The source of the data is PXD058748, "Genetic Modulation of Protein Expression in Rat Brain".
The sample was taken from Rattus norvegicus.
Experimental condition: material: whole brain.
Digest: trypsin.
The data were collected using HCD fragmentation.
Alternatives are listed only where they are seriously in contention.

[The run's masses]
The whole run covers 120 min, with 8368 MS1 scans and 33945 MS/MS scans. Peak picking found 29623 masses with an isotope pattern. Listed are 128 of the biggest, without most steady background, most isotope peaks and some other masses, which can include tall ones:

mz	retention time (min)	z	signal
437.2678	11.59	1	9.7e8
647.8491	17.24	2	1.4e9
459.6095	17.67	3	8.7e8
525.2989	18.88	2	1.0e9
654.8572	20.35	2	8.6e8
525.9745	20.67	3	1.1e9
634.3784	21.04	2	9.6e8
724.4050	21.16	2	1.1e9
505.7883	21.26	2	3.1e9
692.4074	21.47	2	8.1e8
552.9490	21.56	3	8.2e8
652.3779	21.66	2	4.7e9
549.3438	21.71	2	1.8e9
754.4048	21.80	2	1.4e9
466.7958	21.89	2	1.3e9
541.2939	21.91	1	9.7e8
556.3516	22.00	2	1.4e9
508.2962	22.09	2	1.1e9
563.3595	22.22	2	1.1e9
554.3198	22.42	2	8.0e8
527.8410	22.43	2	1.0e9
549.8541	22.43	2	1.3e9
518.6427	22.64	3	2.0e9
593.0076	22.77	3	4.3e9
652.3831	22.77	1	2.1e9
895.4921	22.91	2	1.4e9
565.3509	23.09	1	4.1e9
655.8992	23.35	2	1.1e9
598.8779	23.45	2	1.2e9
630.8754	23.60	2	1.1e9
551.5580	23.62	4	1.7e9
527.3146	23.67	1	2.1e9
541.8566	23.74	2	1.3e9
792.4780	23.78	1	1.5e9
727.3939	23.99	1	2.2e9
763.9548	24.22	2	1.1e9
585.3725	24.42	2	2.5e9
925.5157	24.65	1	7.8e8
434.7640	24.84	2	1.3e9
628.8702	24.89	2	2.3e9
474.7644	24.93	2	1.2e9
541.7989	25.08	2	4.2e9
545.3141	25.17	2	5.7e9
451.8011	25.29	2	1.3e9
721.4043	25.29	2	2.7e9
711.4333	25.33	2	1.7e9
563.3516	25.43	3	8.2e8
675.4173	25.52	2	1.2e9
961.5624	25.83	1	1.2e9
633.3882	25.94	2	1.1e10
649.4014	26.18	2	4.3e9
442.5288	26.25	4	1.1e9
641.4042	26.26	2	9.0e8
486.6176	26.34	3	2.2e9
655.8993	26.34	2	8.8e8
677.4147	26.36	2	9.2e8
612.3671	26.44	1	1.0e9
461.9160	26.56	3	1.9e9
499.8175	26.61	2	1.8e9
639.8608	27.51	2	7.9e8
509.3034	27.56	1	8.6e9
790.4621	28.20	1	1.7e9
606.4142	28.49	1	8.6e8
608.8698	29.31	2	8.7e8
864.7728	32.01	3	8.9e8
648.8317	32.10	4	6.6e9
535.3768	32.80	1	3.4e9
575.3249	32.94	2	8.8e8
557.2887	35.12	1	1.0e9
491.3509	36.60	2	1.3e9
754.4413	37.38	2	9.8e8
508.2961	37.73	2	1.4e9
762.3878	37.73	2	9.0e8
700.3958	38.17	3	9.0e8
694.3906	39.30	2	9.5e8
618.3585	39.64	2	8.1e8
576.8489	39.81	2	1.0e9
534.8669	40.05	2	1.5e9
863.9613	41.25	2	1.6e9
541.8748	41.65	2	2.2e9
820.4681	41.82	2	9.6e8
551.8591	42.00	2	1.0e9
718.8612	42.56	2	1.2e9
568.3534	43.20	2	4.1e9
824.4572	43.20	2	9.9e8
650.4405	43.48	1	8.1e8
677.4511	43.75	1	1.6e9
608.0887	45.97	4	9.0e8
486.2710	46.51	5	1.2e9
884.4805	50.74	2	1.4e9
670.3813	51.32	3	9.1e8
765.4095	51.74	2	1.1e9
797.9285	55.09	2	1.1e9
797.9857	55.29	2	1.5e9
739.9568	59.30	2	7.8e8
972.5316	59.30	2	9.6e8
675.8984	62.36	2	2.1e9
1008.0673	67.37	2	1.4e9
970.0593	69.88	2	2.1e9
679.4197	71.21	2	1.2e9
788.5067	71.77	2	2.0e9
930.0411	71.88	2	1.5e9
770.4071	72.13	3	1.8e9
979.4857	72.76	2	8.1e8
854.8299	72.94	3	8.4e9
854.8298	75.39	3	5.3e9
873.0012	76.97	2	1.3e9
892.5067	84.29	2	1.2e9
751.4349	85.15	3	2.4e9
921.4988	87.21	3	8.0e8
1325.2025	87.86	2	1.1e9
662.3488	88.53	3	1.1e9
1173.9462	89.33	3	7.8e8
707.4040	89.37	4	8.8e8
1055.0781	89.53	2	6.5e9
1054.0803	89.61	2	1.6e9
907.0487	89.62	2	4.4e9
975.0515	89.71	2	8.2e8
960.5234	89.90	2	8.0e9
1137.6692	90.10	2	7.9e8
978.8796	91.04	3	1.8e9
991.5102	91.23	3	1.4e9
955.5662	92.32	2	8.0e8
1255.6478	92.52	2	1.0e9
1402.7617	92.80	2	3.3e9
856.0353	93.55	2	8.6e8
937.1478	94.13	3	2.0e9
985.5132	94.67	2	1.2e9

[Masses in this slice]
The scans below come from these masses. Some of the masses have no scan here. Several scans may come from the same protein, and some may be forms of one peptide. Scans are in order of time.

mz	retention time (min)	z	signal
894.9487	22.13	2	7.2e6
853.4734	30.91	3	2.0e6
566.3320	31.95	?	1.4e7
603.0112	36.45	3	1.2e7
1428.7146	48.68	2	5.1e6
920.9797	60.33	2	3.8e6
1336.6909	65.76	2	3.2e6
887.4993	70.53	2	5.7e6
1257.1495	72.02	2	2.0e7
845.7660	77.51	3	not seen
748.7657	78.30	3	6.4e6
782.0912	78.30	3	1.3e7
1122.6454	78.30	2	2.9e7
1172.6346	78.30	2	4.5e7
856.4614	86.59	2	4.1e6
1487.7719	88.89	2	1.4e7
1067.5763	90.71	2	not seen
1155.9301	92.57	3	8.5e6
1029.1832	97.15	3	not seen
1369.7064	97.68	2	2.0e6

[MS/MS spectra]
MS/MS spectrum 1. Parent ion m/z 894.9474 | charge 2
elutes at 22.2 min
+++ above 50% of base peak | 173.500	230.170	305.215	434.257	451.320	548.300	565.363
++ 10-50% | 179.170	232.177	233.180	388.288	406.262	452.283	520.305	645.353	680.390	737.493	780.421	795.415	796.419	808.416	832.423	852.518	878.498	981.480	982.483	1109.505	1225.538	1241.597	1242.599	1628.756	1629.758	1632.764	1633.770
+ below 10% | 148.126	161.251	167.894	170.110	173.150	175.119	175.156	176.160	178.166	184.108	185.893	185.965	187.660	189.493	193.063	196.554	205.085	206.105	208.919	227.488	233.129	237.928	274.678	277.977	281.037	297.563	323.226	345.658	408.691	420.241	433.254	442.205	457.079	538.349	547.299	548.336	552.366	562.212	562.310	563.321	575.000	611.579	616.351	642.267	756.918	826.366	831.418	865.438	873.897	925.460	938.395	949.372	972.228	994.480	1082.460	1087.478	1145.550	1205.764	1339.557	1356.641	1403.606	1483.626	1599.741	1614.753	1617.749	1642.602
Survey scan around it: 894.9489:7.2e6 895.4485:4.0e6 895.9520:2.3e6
Matches:
* (+304.21)-ENPYGEDDNK(+304.21)	very high, 99%
Interpreted peaks: intact tag at 305.215 | a1 at 406.262 | b1 at 434.257 | y1 at 451.320 | a2 at 520.305 | b2 at 548.300 | y2-17 at 548.336 | int. PYGED at 562.212 | y2 at 565.363 | b3 at 645.353 | y3 at 680.390 | a4 at 780.421 | y4 at 795.415 | b4 at 808.416 | b5 at 865.438 | y6 at 981.480 | y6 isotope at 982.483 | b6 at 994.480 | b7 at 1109.505 | y8 at 1241.597

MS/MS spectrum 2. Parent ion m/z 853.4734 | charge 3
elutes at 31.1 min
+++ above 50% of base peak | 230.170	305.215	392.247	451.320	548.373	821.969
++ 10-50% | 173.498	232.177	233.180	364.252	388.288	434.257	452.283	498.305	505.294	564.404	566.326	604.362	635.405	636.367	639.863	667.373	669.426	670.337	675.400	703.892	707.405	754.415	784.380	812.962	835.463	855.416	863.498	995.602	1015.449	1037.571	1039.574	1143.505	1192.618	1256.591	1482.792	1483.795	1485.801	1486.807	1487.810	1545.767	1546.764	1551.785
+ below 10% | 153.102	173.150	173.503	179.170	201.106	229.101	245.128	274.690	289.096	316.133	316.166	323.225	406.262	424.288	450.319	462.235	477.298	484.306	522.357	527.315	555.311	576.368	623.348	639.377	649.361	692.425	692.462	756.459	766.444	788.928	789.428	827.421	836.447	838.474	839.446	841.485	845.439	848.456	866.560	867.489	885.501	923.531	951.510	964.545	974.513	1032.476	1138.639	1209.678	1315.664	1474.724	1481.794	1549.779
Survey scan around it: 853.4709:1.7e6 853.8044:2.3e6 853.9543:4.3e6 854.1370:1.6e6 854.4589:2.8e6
Matches:
* (+304.21)-EK(+304.21)EPGEQTSTPMSPK(+304.21)	very high, 99%
Interpreted peaks: y2^2 at 274.690 | intact tag at 305.215 | int. PMS at 316.133 | a1 at 406.262 | b1 at 434.257 | y1 at 451.320 | b3^2 at 498.305 | y2 at 548.373 | y3 at 635.405 | b6^2 at 639.863 | b7^2 at 703.892 | b8^2 at 754.415 | y4 at 766.444 | b9-18^2 at 788.928 | b9-18^2 isotope at 789.428 | b10-18^2 at 839.446 | b10^2 at 848.456 | y5 at 863.498 | b2 at 866.560 | y6 at 964.545 | b3 at 995.602 | y12-17 at 1546.764
Probable co-eluting peptide: (+304.21)-SYDNAC(+57.02)QIK(+304.21)/2 at m/z 853.96, with b2 at 555.311 | y2 at 564.404 | b3 at 670.337 | y3 at 692.462 | b4 at 784.380 | b5 at 855.416 | y5 at 923.531 | b6 at 1015.449 | y6 at 1037.571 | b7 at 1143.505 | b8 at 1256.591 | y8 at 1315.664

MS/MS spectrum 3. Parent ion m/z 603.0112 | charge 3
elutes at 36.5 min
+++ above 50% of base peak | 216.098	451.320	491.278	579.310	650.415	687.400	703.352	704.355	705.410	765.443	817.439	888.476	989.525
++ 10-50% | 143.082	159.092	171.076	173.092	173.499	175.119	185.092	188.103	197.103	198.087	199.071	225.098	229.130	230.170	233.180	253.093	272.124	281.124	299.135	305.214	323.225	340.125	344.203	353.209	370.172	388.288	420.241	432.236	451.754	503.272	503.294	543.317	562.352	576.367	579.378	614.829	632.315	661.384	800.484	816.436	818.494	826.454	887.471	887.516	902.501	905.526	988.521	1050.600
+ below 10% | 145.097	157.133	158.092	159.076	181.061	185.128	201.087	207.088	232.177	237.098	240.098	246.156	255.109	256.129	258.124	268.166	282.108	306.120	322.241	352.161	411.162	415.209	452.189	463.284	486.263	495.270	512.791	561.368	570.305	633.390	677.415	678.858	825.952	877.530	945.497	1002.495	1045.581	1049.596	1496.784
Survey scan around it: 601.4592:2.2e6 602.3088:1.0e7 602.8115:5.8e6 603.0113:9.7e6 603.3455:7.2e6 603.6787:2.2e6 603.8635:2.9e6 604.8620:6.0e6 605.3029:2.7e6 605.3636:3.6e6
Matches:
* (+304.21)-DALTLSHDAQK(+304.21)	very high, 99%
Interpreted peaks: int. AL-28 at 157.133 | int. AL at 185.128 | int. SH-28 at 197.103 | int. SH-18 at 207.088 | int. SH at 225.098 | int. HD at 253.093 | intact tag at 305.214 | int. SHD at 340.125 | int. SHDA at 411.162 | b1 at 420.241 | y1 at 451.320 | y5^2 at 451.754 | int. HDAQ at 452.189 | a2 at 463.284 | y6-18^2 at 486.263 | b2 at 491.278 | y6^2 at 495.270 | b7-18^2 at 512.791 | y2-18 at 561.368 | y2-17 at 562.352 | b8-18^2 at 570.305 | a3 at 576.367 | b8^2 at 579.310 | y2 at 579.378 | b9^2 at 614.829 | y3-17 at 633.390 | y3 at 650.415 | a4 at 677.415 | b10^2 at 678.858 | b4-18 at 687.400 | b4 at 705.410 | y4 at 765.443 | b5-18 at 800.484 | b5 at 818.494 | a6 at 877.530 | b6-18 at 887.516 | y5 at 902.501 | b6 at 905.526 | y6 at 989.525

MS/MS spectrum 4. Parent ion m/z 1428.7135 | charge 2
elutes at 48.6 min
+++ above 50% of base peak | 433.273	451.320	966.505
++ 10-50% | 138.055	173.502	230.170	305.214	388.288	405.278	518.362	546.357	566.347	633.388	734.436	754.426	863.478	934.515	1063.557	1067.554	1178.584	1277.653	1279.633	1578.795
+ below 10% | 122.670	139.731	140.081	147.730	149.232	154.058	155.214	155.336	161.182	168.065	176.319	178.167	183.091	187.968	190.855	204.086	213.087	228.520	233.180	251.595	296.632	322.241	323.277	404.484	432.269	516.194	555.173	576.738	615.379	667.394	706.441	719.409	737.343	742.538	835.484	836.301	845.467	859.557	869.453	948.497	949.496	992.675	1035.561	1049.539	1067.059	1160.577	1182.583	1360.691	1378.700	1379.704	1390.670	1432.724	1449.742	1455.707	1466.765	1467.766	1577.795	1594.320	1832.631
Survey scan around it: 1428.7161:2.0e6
Matches:
* (+304.21)-QLSTEAEDVTAQPDTPDSTDK(+304.21)	very high, 99%
Interpreted peaks: int. PD at 213.087 | intact tag at 305.214 | a1 at 405.278 | b1 at 433.273 | y1 at 451.320 | int. PDSTD at 516.194 | a2 at 518.362 | b2 at 546.357 | y2 at 566.347 | b3-18 at 615.379 | b3 at 633.388 | y3 at 667.394 | a4 at 706.441 | b4 at 734.436 | y4 at 754.426 | a5 at 835.484 | b5-18 at 845.467 | b5 at 863.478 | y5 at 869.453 | b6 at 934.515 | y6-18 at 948.497 | y6 at 966.505 | a7 at 1035.561 | y7-18 at 1049.539 | b7 at 1063.557 | y7 at 1067.554 | b8-18 at 1160.577 | b8 at 1178.584 | y8 at 1182.583 | b9 at 1277.653 | y9 at 1279.633 | b10-18 at 1360.691 | b10 at 1378.700 | b10 isotope at 1379.704 | y10-17 at 1390.670 | b11-17 at 1432.724 | b11 at 1449.742 | b12 at 1577.795 | b12 isotope at 1578.795

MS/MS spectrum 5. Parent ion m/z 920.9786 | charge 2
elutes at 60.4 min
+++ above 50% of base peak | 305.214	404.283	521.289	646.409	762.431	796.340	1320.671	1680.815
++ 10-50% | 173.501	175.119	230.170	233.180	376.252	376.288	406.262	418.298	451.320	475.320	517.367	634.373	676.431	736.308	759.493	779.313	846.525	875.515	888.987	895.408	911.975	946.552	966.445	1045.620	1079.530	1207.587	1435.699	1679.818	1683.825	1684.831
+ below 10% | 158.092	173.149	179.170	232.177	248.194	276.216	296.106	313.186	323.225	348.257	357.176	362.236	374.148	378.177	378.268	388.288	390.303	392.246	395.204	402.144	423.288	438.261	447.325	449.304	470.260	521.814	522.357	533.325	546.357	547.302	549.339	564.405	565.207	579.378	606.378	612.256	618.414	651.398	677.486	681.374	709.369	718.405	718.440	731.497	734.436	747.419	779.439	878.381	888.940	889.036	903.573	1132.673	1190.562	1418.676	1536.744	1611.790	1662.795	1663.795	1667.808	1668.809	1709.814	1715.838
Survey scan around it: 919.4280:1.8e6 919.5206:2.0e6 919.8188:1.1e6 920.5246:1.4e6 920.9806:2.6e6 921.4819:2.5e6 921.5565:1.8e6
Matches:
* (+304.21)-TDIQIAVPSGC(+57.02)YGR	very high, 99%
Interpreted peaks: y1-17 at 158.092 | y1 at 175.119 | intact tag at 305.214 | int. QIA at 313.186 | int. DIQ at 357.176 | y3-17 at 378.177 | a1 at 378.268 | y3 at 395.204 | int. PSGC(+57.02) at 402.144 | b1 at 406.262 | int. DIQI at 470.260 | b2 at 521.289 | int. PSGC(+57.02)Y at 565.207 | a3 at 606.378 | y5 at 612.256 | b3 at 634.373 | a4 at 734.436 | b4 at 762.431 | y7-17 at 779.313 | y7 at 796.340 | b5 at 875.515 | y8-17 at 878.381 | y8 at 895.408 | precursor-18^2 at 911.975 | b6 at 946.552 | y9 at 966.445 | b7 at 1045.620 | y10 at 1079.530 | y11-17 at 1190.562 | y11 at 1207.587 | y12 at 1320.671 | y13-17 at 1418.676 | y13 at 1435.699

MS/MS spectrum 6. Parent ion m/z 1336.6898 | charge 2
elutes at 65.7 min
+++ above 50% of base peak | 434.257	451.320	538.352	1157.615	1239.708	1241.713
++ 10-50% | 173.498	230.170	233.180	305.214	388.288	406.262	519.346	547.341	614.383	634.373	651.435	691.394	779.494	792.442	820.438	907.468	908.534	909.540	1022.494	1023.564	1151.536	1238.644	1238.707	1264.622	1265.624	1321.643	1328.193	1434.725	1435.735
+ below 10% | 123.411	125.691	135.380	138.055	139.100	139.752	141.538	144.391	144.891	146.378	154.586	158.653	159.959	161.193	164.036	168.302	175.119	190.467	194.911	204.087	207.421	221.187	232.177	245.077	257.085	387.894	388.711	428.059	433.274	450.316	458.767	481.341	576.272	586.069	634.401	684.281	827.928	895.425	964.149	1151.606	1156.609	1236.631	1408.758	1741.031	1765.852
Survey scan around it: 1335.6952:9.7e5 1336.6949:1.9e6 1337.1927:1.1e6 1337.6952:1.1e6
Matches:
* (+304.21)-ELSGESDELGISQDEQLSK(+304.21)	very high, 99%
Interpreted peaks: int. DE at 245.077 | intact tag at 305.214 | a1 at 406.262 | b1 at 434.257 | y1 at 451.320 | a2 at 519.346 | y2 at 538.352 | b2 at 547.341 | b3 at 634.373 | y3 at 651.435 | b4 at 691.394 | y4 at 779.494 | a5 at 792.442 | b5 at 820.438 | b6 at 907.468 | y5 at 908.534 | y5 isotope at 909.540 | b7 at 1022.494 | y6 at 1023.564 | b8 at 1151.536 | a9 at 1236.631 | y8 at 1238.644 | b9 at 1264.622 | b9 isotope at 1265.624 | b10 at 1321.643 | y10 at 1408.758 | b11 at 1434.725 | b11 isotope at 1435.735

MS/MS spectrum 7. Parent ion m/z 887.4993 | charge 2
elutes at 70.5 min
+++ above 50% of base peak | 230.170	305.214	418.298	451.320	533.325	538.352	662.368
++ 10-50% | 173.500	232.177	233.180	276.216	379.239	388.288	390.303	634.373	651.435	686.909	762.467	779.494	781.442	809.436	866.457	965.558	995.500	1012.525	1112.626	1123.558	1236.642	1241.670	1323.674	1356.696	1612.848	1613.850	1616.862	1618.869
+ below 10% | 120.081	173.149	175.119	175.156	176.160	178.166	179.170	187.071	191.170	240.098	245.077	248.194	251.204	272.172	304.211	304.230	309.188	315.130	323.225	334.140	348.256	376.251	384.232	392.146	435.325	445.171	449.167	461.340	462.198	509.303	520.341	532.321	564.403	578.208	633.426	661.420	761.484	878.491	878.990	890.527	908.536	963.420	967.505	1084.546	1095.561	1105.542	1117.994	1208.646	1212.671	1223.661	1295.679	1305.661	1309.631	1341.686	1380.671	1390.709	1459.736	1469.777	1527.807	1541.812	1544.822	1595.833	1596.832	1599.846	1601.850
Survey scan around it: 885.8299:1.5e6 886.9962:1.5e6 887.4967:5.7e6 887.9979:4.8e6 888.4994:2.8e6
Matches:
* (+304.21)-LDEFGEQLSK(+304.21)	very high, 99%
Interpreted peaks: Imm-F at 120.081 | int. GE at 187.071 | int. DE at 245.077 | intact tag at 305.214 | int. GEQ at 315.130 | int. EFG at 334.140 | a1 at 390.303 | int. DEF at 392.146 | b1 at 418.298 | int. DEFG at 449.167 | y1 at 451.320 | int. FGEQ at 462.198 | y2-18 at 520.341 | b2 at 533.325 | y2 at 538.352 | y3-18 at 633.426 | a3 at 634.373 | y3 at 651.435 | b3 at 662.368 | y4-18 at 761.484 | y4-17 at 762.467 | y4 at 779.494 | a4 at 781.442 | b4 at 809.436 | b5 at 866.457 | precursor-18^2 at 878.491 | precursor-17^2 at 878.990 | y5-18 at 890.527 | y5 at 908.536 | y6 at 965.558 | a6 at 967.505 | b6 at 995.500 | a7 at 1095.561 | b7-18 at 1105.542 | y7 at 1112.626 | b7 at 1123.558 | a8 at 1208.646 | y8-18 at 1223.661 | b8 at 1236.642 | y8 at 1241.670 | a9 at 1295.679 | b9-18 at 1305.661 | b9 at 1323.674 | y9 at 1356.696

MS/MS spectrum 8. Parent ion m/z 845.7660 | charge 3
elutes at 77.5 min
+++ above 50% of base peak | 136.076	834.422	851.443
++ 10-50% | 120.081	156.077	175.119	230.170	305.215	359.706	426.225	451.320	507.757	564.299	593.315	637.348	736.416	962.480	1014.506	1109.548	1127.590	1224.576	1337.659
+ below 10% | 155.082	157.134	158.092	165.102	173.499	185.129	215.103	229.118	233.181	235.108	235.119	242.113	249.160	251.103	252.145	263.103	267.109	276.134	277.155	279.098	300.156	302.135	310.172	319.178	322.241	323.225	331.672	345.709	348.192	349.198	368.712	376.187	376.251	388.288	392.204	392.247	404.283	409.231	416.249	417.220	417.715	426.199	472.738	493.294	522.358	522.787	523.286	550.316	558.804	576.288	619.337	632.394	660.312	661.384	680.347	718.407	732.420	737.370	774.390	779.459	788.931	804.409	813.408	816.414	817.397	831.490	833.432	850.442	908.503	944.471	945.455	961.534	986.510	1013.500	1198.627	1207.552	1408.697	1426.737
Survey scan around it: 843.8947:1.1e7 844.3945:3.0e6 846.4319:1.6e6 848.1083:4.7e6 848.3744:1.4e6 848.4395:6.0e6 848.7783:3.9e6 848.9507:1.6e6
Matches:
* (+304.21)-STGSVDYLALDFQPGSPSPHR	very high, 99%
Interpreted peaks: Imm-F at 120.081 | Imm-Y at 136.076 | int. PG at 155.082 | int. LA-28 at 157.134 | y1-17 at 158.092 | y1 at 175.119 | int. LA at 185.129 | int. VD at 215.103 | int. LD at 229.118 | int. DF-28 at 235.108 | int. PH at 235.119 | int. PGS at 242.113 | int. YL-28 at 249.160 | int. DY-28 at 251.103 | int. DF at 263.103 | int. FQ at 276.134 | int. YL at 277.155 | int. DY at 279.098 | int. ALD at 300.156 | int. SVD at 302.135 | intact tag at 305.215 | y6-18^2 at 331.672 | int. YLA at 348.192 | int. LDF at 376.187 | y3-17 at 392.204 | b1 at 392.247 | y3 at 409.231 | y8^2 at 417.715 | int. PGSPS at 426.199 | y9-18^2 at 472.738 | b2 at 493.294 | b3 at 550.316 | y5-17 at 576.288 | y5 at 593.315 | b4-18 at 619.337 | b4 at 637.348 | y6 at 680.347 | b5-18 at 718.407 | b5 at 736.416 | y7 at 737.370 | y8-18 at 816.414 | y8-17 at 817.397 | b6-18 at 833.432 | y8 at 834.422 | b6 at 851.443 | y9-18 at 944.471 | y9-17 at 945.455 | y9 at 962.480 | a7 at 986.510 | b7 at 1014.506 | y10 at 1109.548 | b8 at 1127.590 | b9 at 1198.627 | y11-17 at 1207.552 | y11 at 1224.576 | y12 at 1337.659 | y13 at 1408.697 | b11 at 1426.737

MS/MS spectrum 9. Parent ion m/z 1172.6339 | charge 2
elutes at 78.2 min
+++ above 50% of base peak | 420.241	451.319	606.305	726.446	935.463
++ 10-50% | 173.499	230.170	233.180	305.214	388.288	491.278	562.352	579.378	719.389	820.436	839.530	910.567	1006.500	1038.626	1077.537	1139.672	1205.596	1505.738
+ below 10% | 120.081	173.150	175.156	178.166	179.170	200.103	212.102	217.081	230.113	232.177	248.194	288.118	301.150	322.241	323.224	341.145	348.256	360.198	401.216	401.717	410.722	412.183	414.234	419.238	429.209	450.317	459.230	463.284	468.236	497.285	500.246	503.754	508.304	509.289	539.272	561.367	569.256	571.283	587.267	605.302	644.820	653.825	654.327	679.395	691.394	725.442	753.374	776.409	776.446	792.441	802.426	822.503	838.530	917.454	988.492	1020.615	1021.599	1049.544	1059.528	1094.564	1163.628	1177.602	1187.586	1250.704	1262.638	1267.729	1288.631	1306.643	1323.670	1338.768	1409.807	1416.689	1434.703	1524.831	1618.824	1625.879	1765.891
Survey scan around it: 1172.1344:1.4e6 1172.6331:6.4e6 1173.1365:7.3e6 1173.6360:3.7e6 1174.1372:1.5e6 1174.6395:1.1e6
Matches:
* (+304.21)-DADLTDAAQTQALFQK(+304.21)	very high, 99%
Interpreted peaks: Imm-F at 120.081 | int. AQ at 200.103 | int. QT-18 at 212.102 | int. TD at 217.081 | int. QT at 230.113 | int. TDA at 288.118 | int. AQT at 301.150 | intact tag at 305.214 | int. TQAL at 414.234 | b1 at 420.241 | int. AQTQ at 429.209 | y1 at 451.319 | a2 at 463.284 | b2 at 491.278 | y2-18 at 561.367 | y2-17 at 562.352 | y2 at 579.378 | b3 at 606.305 | a4 at 691.394 | b4 at 719.389 | y3 at 726.446 | a5 at 792.441 | b5-18 at 802.426 | b5 at 820.436 | y4-17 at 822.503 | y4 at 839.530 | y5 at 910.567 | b6-18 at 917.454 | b6 at 935.463 | b7-18 at 988.492 | b7 at 1006.500 | y6-17 at 1021.599 | y6 at 1038.626 | a8 at 1049.544 | b8-18 at 1059.528 | b8 at 1077.537 | y7 at 1139.672 | precursor-18^2 at 1163.628 | a9 at 1177.602 | b9-18 at 1187.586 | b9 at 1205.596 | y8-17 at 1250.704 | y8 at 1267.729 | b10-18 at 1288.631 | b10 at 1306.643 | y9 at 1338.768 | y10 at 1409.807 | b11-18 at 1416.689 | b11 at 1434.703 | b12 at 1505.738 | y11 at 1524.831 | b13 at 1618.824 | y12 at 1625.879 | b14 at 1765.891

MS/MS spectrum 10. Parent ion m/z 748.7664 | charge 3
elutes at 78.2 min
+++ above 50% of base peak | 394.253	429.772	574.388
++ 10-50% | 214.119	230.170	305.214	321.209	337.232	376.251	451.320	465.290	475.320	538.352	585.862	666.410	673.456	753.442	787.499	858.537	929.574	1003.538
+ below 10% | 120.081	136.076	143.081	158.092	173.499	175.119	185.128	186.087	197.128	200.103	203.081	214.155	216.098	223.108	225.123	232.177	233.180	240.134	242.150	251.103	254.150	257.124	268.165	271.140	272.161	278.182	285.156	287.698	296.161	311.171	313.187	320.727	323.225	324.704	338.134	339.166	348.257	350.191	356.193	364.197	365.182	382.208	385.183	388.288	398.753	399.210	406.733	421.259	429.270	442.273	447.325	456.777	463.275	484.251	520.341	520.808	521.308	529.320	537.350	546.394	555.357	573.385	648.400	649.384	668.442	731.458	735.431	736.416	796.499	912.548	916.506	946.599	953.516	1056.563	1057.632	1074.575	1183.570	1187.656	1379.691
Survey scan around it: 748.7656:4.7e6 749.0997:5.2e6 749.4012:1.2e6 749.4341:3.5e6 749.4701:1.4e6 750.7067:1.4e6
Matches:
* (+304.21)-AVVVNAAQLASYSQSK(+304.21)	very high, 99%
Interpreted peaks: Imm-Y at 136.076 | int. AA at 143.081 | int. NA-28 at 158.092 | int. LA at 185.128 | int. NA at 186.087 | int. AQ at 200.103 | int. VN at 214.119 | int. QL-28 at 214.155 | int. SQ at 216.098 | int. SY-28 at 223.108 | int. QL at 242.150 | int. SY at 251.103 | int. LAS-18 at 254.150 | int. NAA at 257.124 | int. AAQ at 271.140 | int. LAS at 272.161 | int. VNA at 285.156 | intact tag at 305.214 | int. VVN at 313.187 | y3-18^2 at 324.704 | int. SYS at 338.134 | a1 at 348.257 | int. VNAA at 356.193 | b1 at 376.251 | int. NAAQ at 385.183 | a2 at 447.325 | y1 at 451.320 | b2 at 475.320 | y2-18 at 520.341 | y2 at 538.352 | a3 at 546.394 | b3 at 574.388 | y3-18 at 648.400 | y3-17 at 649.384 | y3 at 666.410 | b4 at 673.456 | y4-18 at 735.431 | y4-17 at 736.416 | y4 at 753.442 | b5 at 787.499 | b6 at 858.537 | b7-17 at 912.548 | y5 at 916.506 | b7 at 929.574 | y6 at 1003.538 | y7-18 at 1056.563 | b8 at 1057.632 | y7 at 1074.575 | y8 at 1187.656
Probable co-eluting peptide: (+304.21)-HLLQAPVDDAQEILHSR/3 at m/z 749.41, with y1 at 175.119 | y3 at 399.210 | b2 at 555.357 | b3 at 668.442 | b4 at 796.499 | y8 at 953.516 | y10 at 1183.570 | y12 at 1379.691

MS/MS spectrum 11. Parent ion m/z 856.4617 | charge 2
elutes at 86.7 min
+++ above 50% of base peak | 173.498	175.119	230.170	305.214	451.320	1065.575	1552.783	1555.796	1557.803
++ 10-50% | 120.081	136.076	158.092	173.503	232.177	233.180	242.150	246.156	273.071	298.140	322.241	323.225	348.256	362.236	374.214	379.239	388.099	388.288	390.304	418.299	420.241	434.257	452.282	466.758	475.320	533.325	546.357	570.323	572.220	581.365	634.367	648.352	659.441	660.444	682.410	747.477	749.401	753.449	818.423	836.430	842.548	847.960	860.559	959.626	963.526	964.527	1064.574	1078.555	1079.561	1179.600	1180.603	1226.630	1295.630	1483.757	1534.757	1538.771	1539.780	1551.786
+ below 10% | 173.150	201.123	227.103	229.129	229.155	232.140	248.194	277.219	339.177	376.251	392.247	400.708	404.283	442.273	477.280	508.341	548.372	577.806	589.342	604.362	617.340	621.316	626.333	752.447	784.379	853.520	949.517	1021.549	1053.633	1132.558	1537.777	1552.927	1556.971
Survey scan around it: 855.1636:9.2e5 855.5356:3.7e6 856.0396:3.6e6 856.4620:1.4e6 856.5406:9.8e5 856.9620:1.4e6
Matches:
* (+304.21)-LDDTSLEFLQAR	very high, 99%
Interpreted peaks: Imm-F at 120.081 | y1-17 at 158.092 | y1 at 175.119 | y2-17 at 229.129 | y2 at 246.156 | intact tag at 305.214 | y3 at 374.214 | a1 at 390.304 | b1 at 418.299 | b2 at 533.325 | y5-17 at 617.340 | y5 at 634.367 | b3 at 648.352 | b4 at 749.401 | b5-18 at 818.423 | b5 at 836.430 | b6 at 949.517 | y8 at 963.526 | y8 isotope at 964.527 | y9 at 1064.574 | b7 at 1078.555 | y10 at 1179.600

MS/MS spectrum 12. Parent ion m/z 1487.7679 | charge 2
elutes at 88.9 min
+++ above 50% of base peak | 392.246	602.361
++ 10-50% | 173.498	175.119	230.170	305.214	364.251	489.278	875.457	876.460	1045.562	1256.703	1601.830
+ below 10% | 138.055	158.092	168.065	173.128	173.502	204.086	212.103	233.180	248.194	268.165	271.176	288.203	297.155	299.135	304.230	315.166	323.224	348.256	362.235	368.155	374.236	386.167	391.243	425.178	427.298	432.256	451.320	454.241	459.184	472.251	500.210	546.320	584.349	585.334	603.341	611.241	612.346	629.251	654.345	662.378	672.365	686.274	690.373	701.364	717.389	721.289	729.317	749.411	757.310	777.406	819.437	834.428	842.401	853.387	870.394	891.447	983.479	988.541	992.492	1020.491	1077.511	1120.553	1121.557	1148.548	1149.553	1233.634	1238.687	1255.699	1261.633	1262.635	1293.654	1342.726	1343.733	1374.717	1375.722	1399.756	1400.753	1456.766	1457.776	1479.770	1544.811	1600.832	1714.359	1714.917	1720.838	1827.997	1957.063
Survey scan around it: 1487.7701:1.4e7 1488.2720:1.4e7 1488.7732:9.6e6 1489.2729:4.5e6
Matches:
* (+304.21)-SPGGSSGGEGALIGSGGSPLGLGTDIGGSIR	very high, 99%
Interpreted peaks: y1-17 at 158.092 | y1 at 175.119 | int. PGG at 212.103 | int. PLG at 268.165 | y2-17 at 271.176 | y2 at 288.203 | int. PGGS at 299.135 | intact tag at 305.214 | int. IGSG at 315.166 | a1 at 364.251 | int. PGGSS at 386.167 | b1 at 392.246 | y4 at 432.256 | y5-17 at 472.251 | y5 at 489.278 | b3 at 546.320 | y6-18 at 584.349 | b4-18 at 585.334 | y6 at 602.361 | b4 at 603.341 | a5 at 662.378 | b5-18 at 672.365 | b5 at 690.373 | y7 at 717.389 | a6 at 749.411 | b6 at 777.406 | b7 at 834.428 | y9 at 875.457 | y9 isotope at 876.460 | b8 at 891.447 | y10 at 988.541 | a9 at 992.492 | b9 at 1020.491 | y11 at 1045.562 | b10 at 1077.511 | a11 at 1120.553 | a11 isotope at 1121.557 | b11 at 1148.548 | b11 isotope at 1149.553 | a12 at 1233.634 | y13 at 1255.699 | y13 isotope at 1256.703 | b12 at 1261.633 | y14 at 1342.726 | b13 at 1374.717 | b13 isotope at 1375.722 | y15 at 1399.756 | y15 isotope at 1400.753 | y16 at 1456.766 | y18 at 1600.832

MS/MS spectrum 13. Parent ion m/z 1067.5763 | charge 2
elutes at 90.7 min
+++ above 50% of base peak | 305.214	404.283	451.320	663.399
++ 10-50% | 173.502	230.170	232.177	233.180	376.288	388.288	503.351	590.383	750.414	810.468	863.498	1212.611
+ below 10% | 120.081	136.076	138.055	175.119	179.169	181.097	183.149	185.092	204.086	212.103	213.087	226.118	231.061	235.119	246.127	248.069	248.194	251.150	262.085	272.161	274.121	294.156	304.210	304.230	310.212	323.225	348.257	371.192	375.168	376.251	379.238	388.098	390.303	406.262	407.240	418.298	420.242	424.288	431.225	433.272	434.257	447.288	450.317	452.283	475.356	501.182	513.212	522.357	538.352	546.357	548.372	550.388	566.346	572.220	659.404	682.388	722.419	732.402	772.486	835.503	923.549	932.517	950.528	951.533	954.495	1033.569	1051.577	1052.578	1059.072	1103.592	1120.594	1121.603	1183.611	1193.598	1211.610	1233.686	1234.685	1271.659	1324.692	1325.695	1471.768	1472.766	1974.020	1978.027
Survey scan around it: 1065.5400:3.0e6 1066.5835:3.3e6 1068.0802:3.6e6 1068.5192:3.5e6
Matches:
* (+304.21)-VVSC(+57.02)LSTC(+57.02)IFPDK(+304.21)	very high, 99%
Interpreted peaks: Imm-F at 120.081 | int. PD-28 at 185.092 | int. PD at 213.087 | int. C(+57.02)L-28 at 246.127 | int. SC(+57.02) at 248.069 | int. TC(+57.02) at 262.085 | int. C(+57.02)L at 274.121 | intact tag at 305.214 | int. TC(+57.02)I at 375.168 | a1 at 376.288 | b1 at 404.283 | y1 at 451.320 | a2 at 475.356 | b2 at 503.351 | y2 at 566.346 | b3 at 590.383 | y3 at 663.399 | a4 at 722.419 | b4-18 at 732.402 | b4 at 750.414 | y4 at 810.468 | a5 at 835.503 | b5 at 863.498 | y5 at 923.549 | b6-18 at 932.517 | b6 at 950.528 | b6 isotope at 951.533 | b7-18 at 1033.569 | b7 at 1051.577 | precursor-17^2 at 1059.072 | a8 at 1183.611 | b8-18 at 1193.598 | b8 at 1211.610 | b8 isotope at 1212.611 | y8 at 1271.659 | b9 at 1324.692 | b10 at 1471.768

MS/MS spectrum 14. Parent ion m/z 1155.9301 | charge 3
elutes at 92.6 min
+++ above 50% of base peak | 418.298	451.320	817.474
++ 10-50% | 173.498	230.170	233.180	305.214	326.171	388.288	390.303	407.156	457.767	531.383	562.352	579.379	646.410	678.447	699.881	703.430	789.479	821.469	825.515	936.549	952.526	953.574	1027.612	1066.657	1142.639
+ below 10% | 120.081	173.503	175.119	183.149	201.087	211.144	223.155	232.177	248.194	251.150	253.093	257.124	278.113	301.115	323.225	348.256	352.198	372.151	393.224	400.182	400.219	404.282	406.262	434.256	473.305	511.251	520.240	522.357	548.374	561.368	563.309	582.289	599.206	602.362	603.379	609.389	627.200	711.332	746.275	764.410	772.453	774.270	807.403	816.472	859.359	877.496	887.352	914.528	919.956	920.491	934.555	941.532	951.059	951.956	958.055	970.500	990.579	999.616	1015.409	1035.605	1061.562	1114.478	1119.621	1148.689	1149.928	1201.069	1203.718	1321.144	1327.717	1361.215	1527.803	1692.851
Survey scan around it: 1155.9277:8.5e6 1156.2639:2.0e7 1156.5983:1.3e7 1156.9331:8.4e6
Matches:
* (+304.21)-LLDGNPLDGQAEVFGSDDDHIQFVQK(+304.21)	very high, 99%
Interpreted peaks: Imm-F at 120.081 | int. PL-28 at 183.149 | int. AE at 201.087 | int. PL at 211.144 | int. HI-28 at 223.155 | int. HI at 251.150 | int. DH at 253.093 | int. GQA at 257.124 | int. DGQ at 301.115 | intact tag at 305.214 | int. PLD at 326.171 | int. DGQA at 372.151 | a1 at 390.303 | int. LDGN at 400.182 | int. FGSD at 407.156 | b1 at 418.298 | y1 at 451.320 | int. PLDGQ at 511.251 | b2 at 531.383 | y2-18 at 561.368 | y2-17 at 562.352 | y2 at 579.379 | int. PLDGQA at 582.289 | y7^2 at 602.362 | b3 at 646.410 | y3 at 678.447 | b4 at 703.430 | a5 at 789.479 | b5 at 817.474 | y4 at 825.515 | b6 at 914.528 | y5-17 at 936.549 | y5 at 953.574 | a7 at 999.616 | b7 at 1027.612 | y6 at 1066.657 | b8 at 1142.639 | precursor-18^3 at 1149.928 | y7 at 1203.718 | b22^2 at 1321.144 | b10 at 1327.717 | b12 at 1527.803 | y12 at 1692.851

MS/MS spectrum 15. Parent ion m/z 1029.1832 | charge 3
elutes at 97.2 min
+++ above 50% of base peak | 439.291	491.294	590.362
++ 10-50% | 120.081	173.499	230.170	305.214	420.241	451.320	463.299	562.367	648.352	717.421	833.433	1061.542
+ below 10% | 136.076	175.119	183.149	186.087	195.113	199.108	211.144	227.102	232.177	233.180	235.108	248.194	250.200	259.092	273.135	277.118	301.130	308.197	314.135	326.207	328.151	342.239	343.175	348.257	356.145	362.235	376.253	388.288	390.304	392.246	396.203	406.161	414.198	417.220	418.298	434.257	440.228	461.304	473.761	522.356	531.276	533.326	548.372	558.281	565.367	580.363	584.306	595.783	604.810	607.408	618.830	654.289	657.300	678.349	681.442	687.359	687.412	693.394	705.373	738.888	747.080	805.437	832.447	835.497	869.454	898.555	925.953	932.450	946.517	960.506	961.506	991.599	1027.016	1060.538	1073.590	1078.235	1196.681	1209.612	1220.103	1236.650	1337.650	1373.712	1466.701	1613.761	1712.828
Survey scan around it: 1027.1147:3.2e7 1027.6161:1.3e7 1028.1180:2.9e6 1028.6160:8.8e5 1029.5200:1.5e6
Matches:
* (+304.21)-DLDGQLDFEEFVHYLQDHEK(+304.21)	very high, 99%
Interpreted peaks: Imm-F at 120.081 | Imm-Y at 136.076 | intact tag at 305.214 | a1 at 392.246 | int. FEE at 406.161 | int. LDGQ at 414.198 | b1 at 420.241 | y1 at 451.320 | b2 at 533.326 | y2 at 580.363 | y7^2 at 618.830 | b3 at 648.352 | y8-18^2 at 678.349 | y8^2 at 687.359 | b4 at 705.373 | y3 at 717.421 | a5 at 805.437 | y4 at 832.447 | b5 at 833.433 | b6 at 946.517 | y5 at 960.506 | y5 isotope at 961.506 | b7 at 1061.542 | y6 at 1073.590 | y7 at 1236.650 | b9 at 1337.650 | y8 at 1373.712 | b10 at 1466.701 | b11 at 1613.761 | b12 at 1712.828

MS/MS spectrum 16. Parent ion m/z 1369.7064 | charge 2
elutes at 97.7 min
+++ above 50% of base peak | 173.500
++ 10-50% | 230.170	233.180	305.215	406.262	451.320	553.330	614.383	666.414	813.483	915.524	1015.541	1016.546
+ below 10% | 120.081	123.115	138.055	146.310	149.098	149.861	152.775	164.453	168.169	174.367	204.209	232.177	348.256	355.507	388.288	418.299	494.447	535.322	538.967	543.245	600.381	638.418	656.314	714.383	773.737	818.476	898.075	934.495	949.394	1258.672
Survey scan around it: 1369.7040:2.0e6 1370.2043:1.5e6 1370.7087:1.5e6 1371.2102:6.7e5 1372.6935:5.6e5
Matches:
* (+304.21)-TFIFSDLEYMGQSPGFYK(+304.21)	very high, 99%
Interpreted peaks: Imm-F at 120.081 | intact tag at 305.215 | b1 at 406.262 | y1 at 451.320 | b2-18 at 535.322 | b2 at 553.330 | y2 at 614.383 | a3 at 638.418 | b3 at 666.414 | b4 at 813.483 | y4 at 818.476 | y5 at 915.524 | b6 at 1015.541

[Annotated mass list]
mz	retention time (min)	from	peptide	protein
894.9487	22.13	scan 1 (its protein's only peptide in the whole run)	(+304.21)-ENPYGEDDNK(+304.21)	Ints14 (rests on one peptide)
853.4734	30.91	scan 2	(+304.21)-EK(+304.21)EPGEQTSTPMSPK(+304.21)	Htt
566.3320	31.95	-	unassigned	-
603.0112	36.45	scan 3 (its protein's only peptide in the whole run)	(+304.21)-DALTLSHDAQK(+304.21)	Tmem177 (rests on one peptide)
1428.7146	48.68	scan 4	(+304.21)-QLSTEAEDVTAQPDTPDSTDK(+304.21)	Ppp1r9a
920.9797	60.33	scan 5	(+304.21)-TDIQIAVPSGC(+57.02)YGR	Plg
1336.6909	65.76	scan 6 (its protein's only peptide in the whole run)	(+304.21)-ELSGESDELGISQDEQLSK(+304.21)	Sh3kbp1 (rests on one peptide)
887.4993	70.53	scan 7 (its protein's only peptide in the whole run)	(+304.21)-LDEFGEQLSK(+304.21)	Atp2a2 (or a close relative) (rests on one peptide)
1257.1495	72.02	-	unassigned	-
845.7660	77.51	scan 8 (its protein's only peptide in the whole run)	(+304.21)-STGSVDYLALDFQPGSPSPHR	Gab2 (rests on one peptide)
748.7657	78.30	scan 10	(+304.21)-AVVVNAAQLASYSQSK(+304.21)	Slc25a11
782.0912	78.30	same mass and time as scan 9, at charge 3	(+304.21)-DADLTDAAQTQALFQK(+304.21)	Gfus
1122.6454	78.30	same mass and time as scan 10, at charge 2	(+304.21)-AVVVNAAQLASYSQSK(+304.21)	Slc25a11
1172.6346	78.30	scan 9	(+304.21)-DADLTDAAQTQALFQK(+304.21)	Gfus
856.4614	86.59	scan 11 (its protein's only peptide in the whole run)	(+304.21)-LDDTSLEFLQAR	Fbxl4 (rests on one peptide)
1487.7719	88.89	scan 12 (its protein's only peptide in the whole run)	(+304.21)-SPGGSSGGEGALIGSGGSPLGLGTDIGGSIR	Faah (rests on one peptide)
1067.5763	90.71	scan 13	(+304.21)-VVSC(+57.02)LSTC(+57.02)IFPDK(+304.21)	Gfus
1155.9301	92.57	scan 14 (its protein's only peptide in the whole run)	(+304.21)-LLDGNPLDGQAEVFGSDDDHIQFVQK(+304.21)	Ivns1abp (rests on one peptide)
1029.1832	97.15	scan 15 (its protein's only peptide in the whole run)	(+304.21)-DLDGQLDFEEFVHYLQDHEK(+304.21)	Slc25a25 (rests on one peptide)
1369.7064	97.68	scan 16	(+304.21)-TFIFSDLEYMGQSPGFYK(+304.21)	Wars1

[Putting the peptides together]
- Scans 9 and 13: 2 peptides of GDP-L-fucose synthase (Gfus, G3V762). These scans cover residues 45-60 and 109-121 of its 351 residues.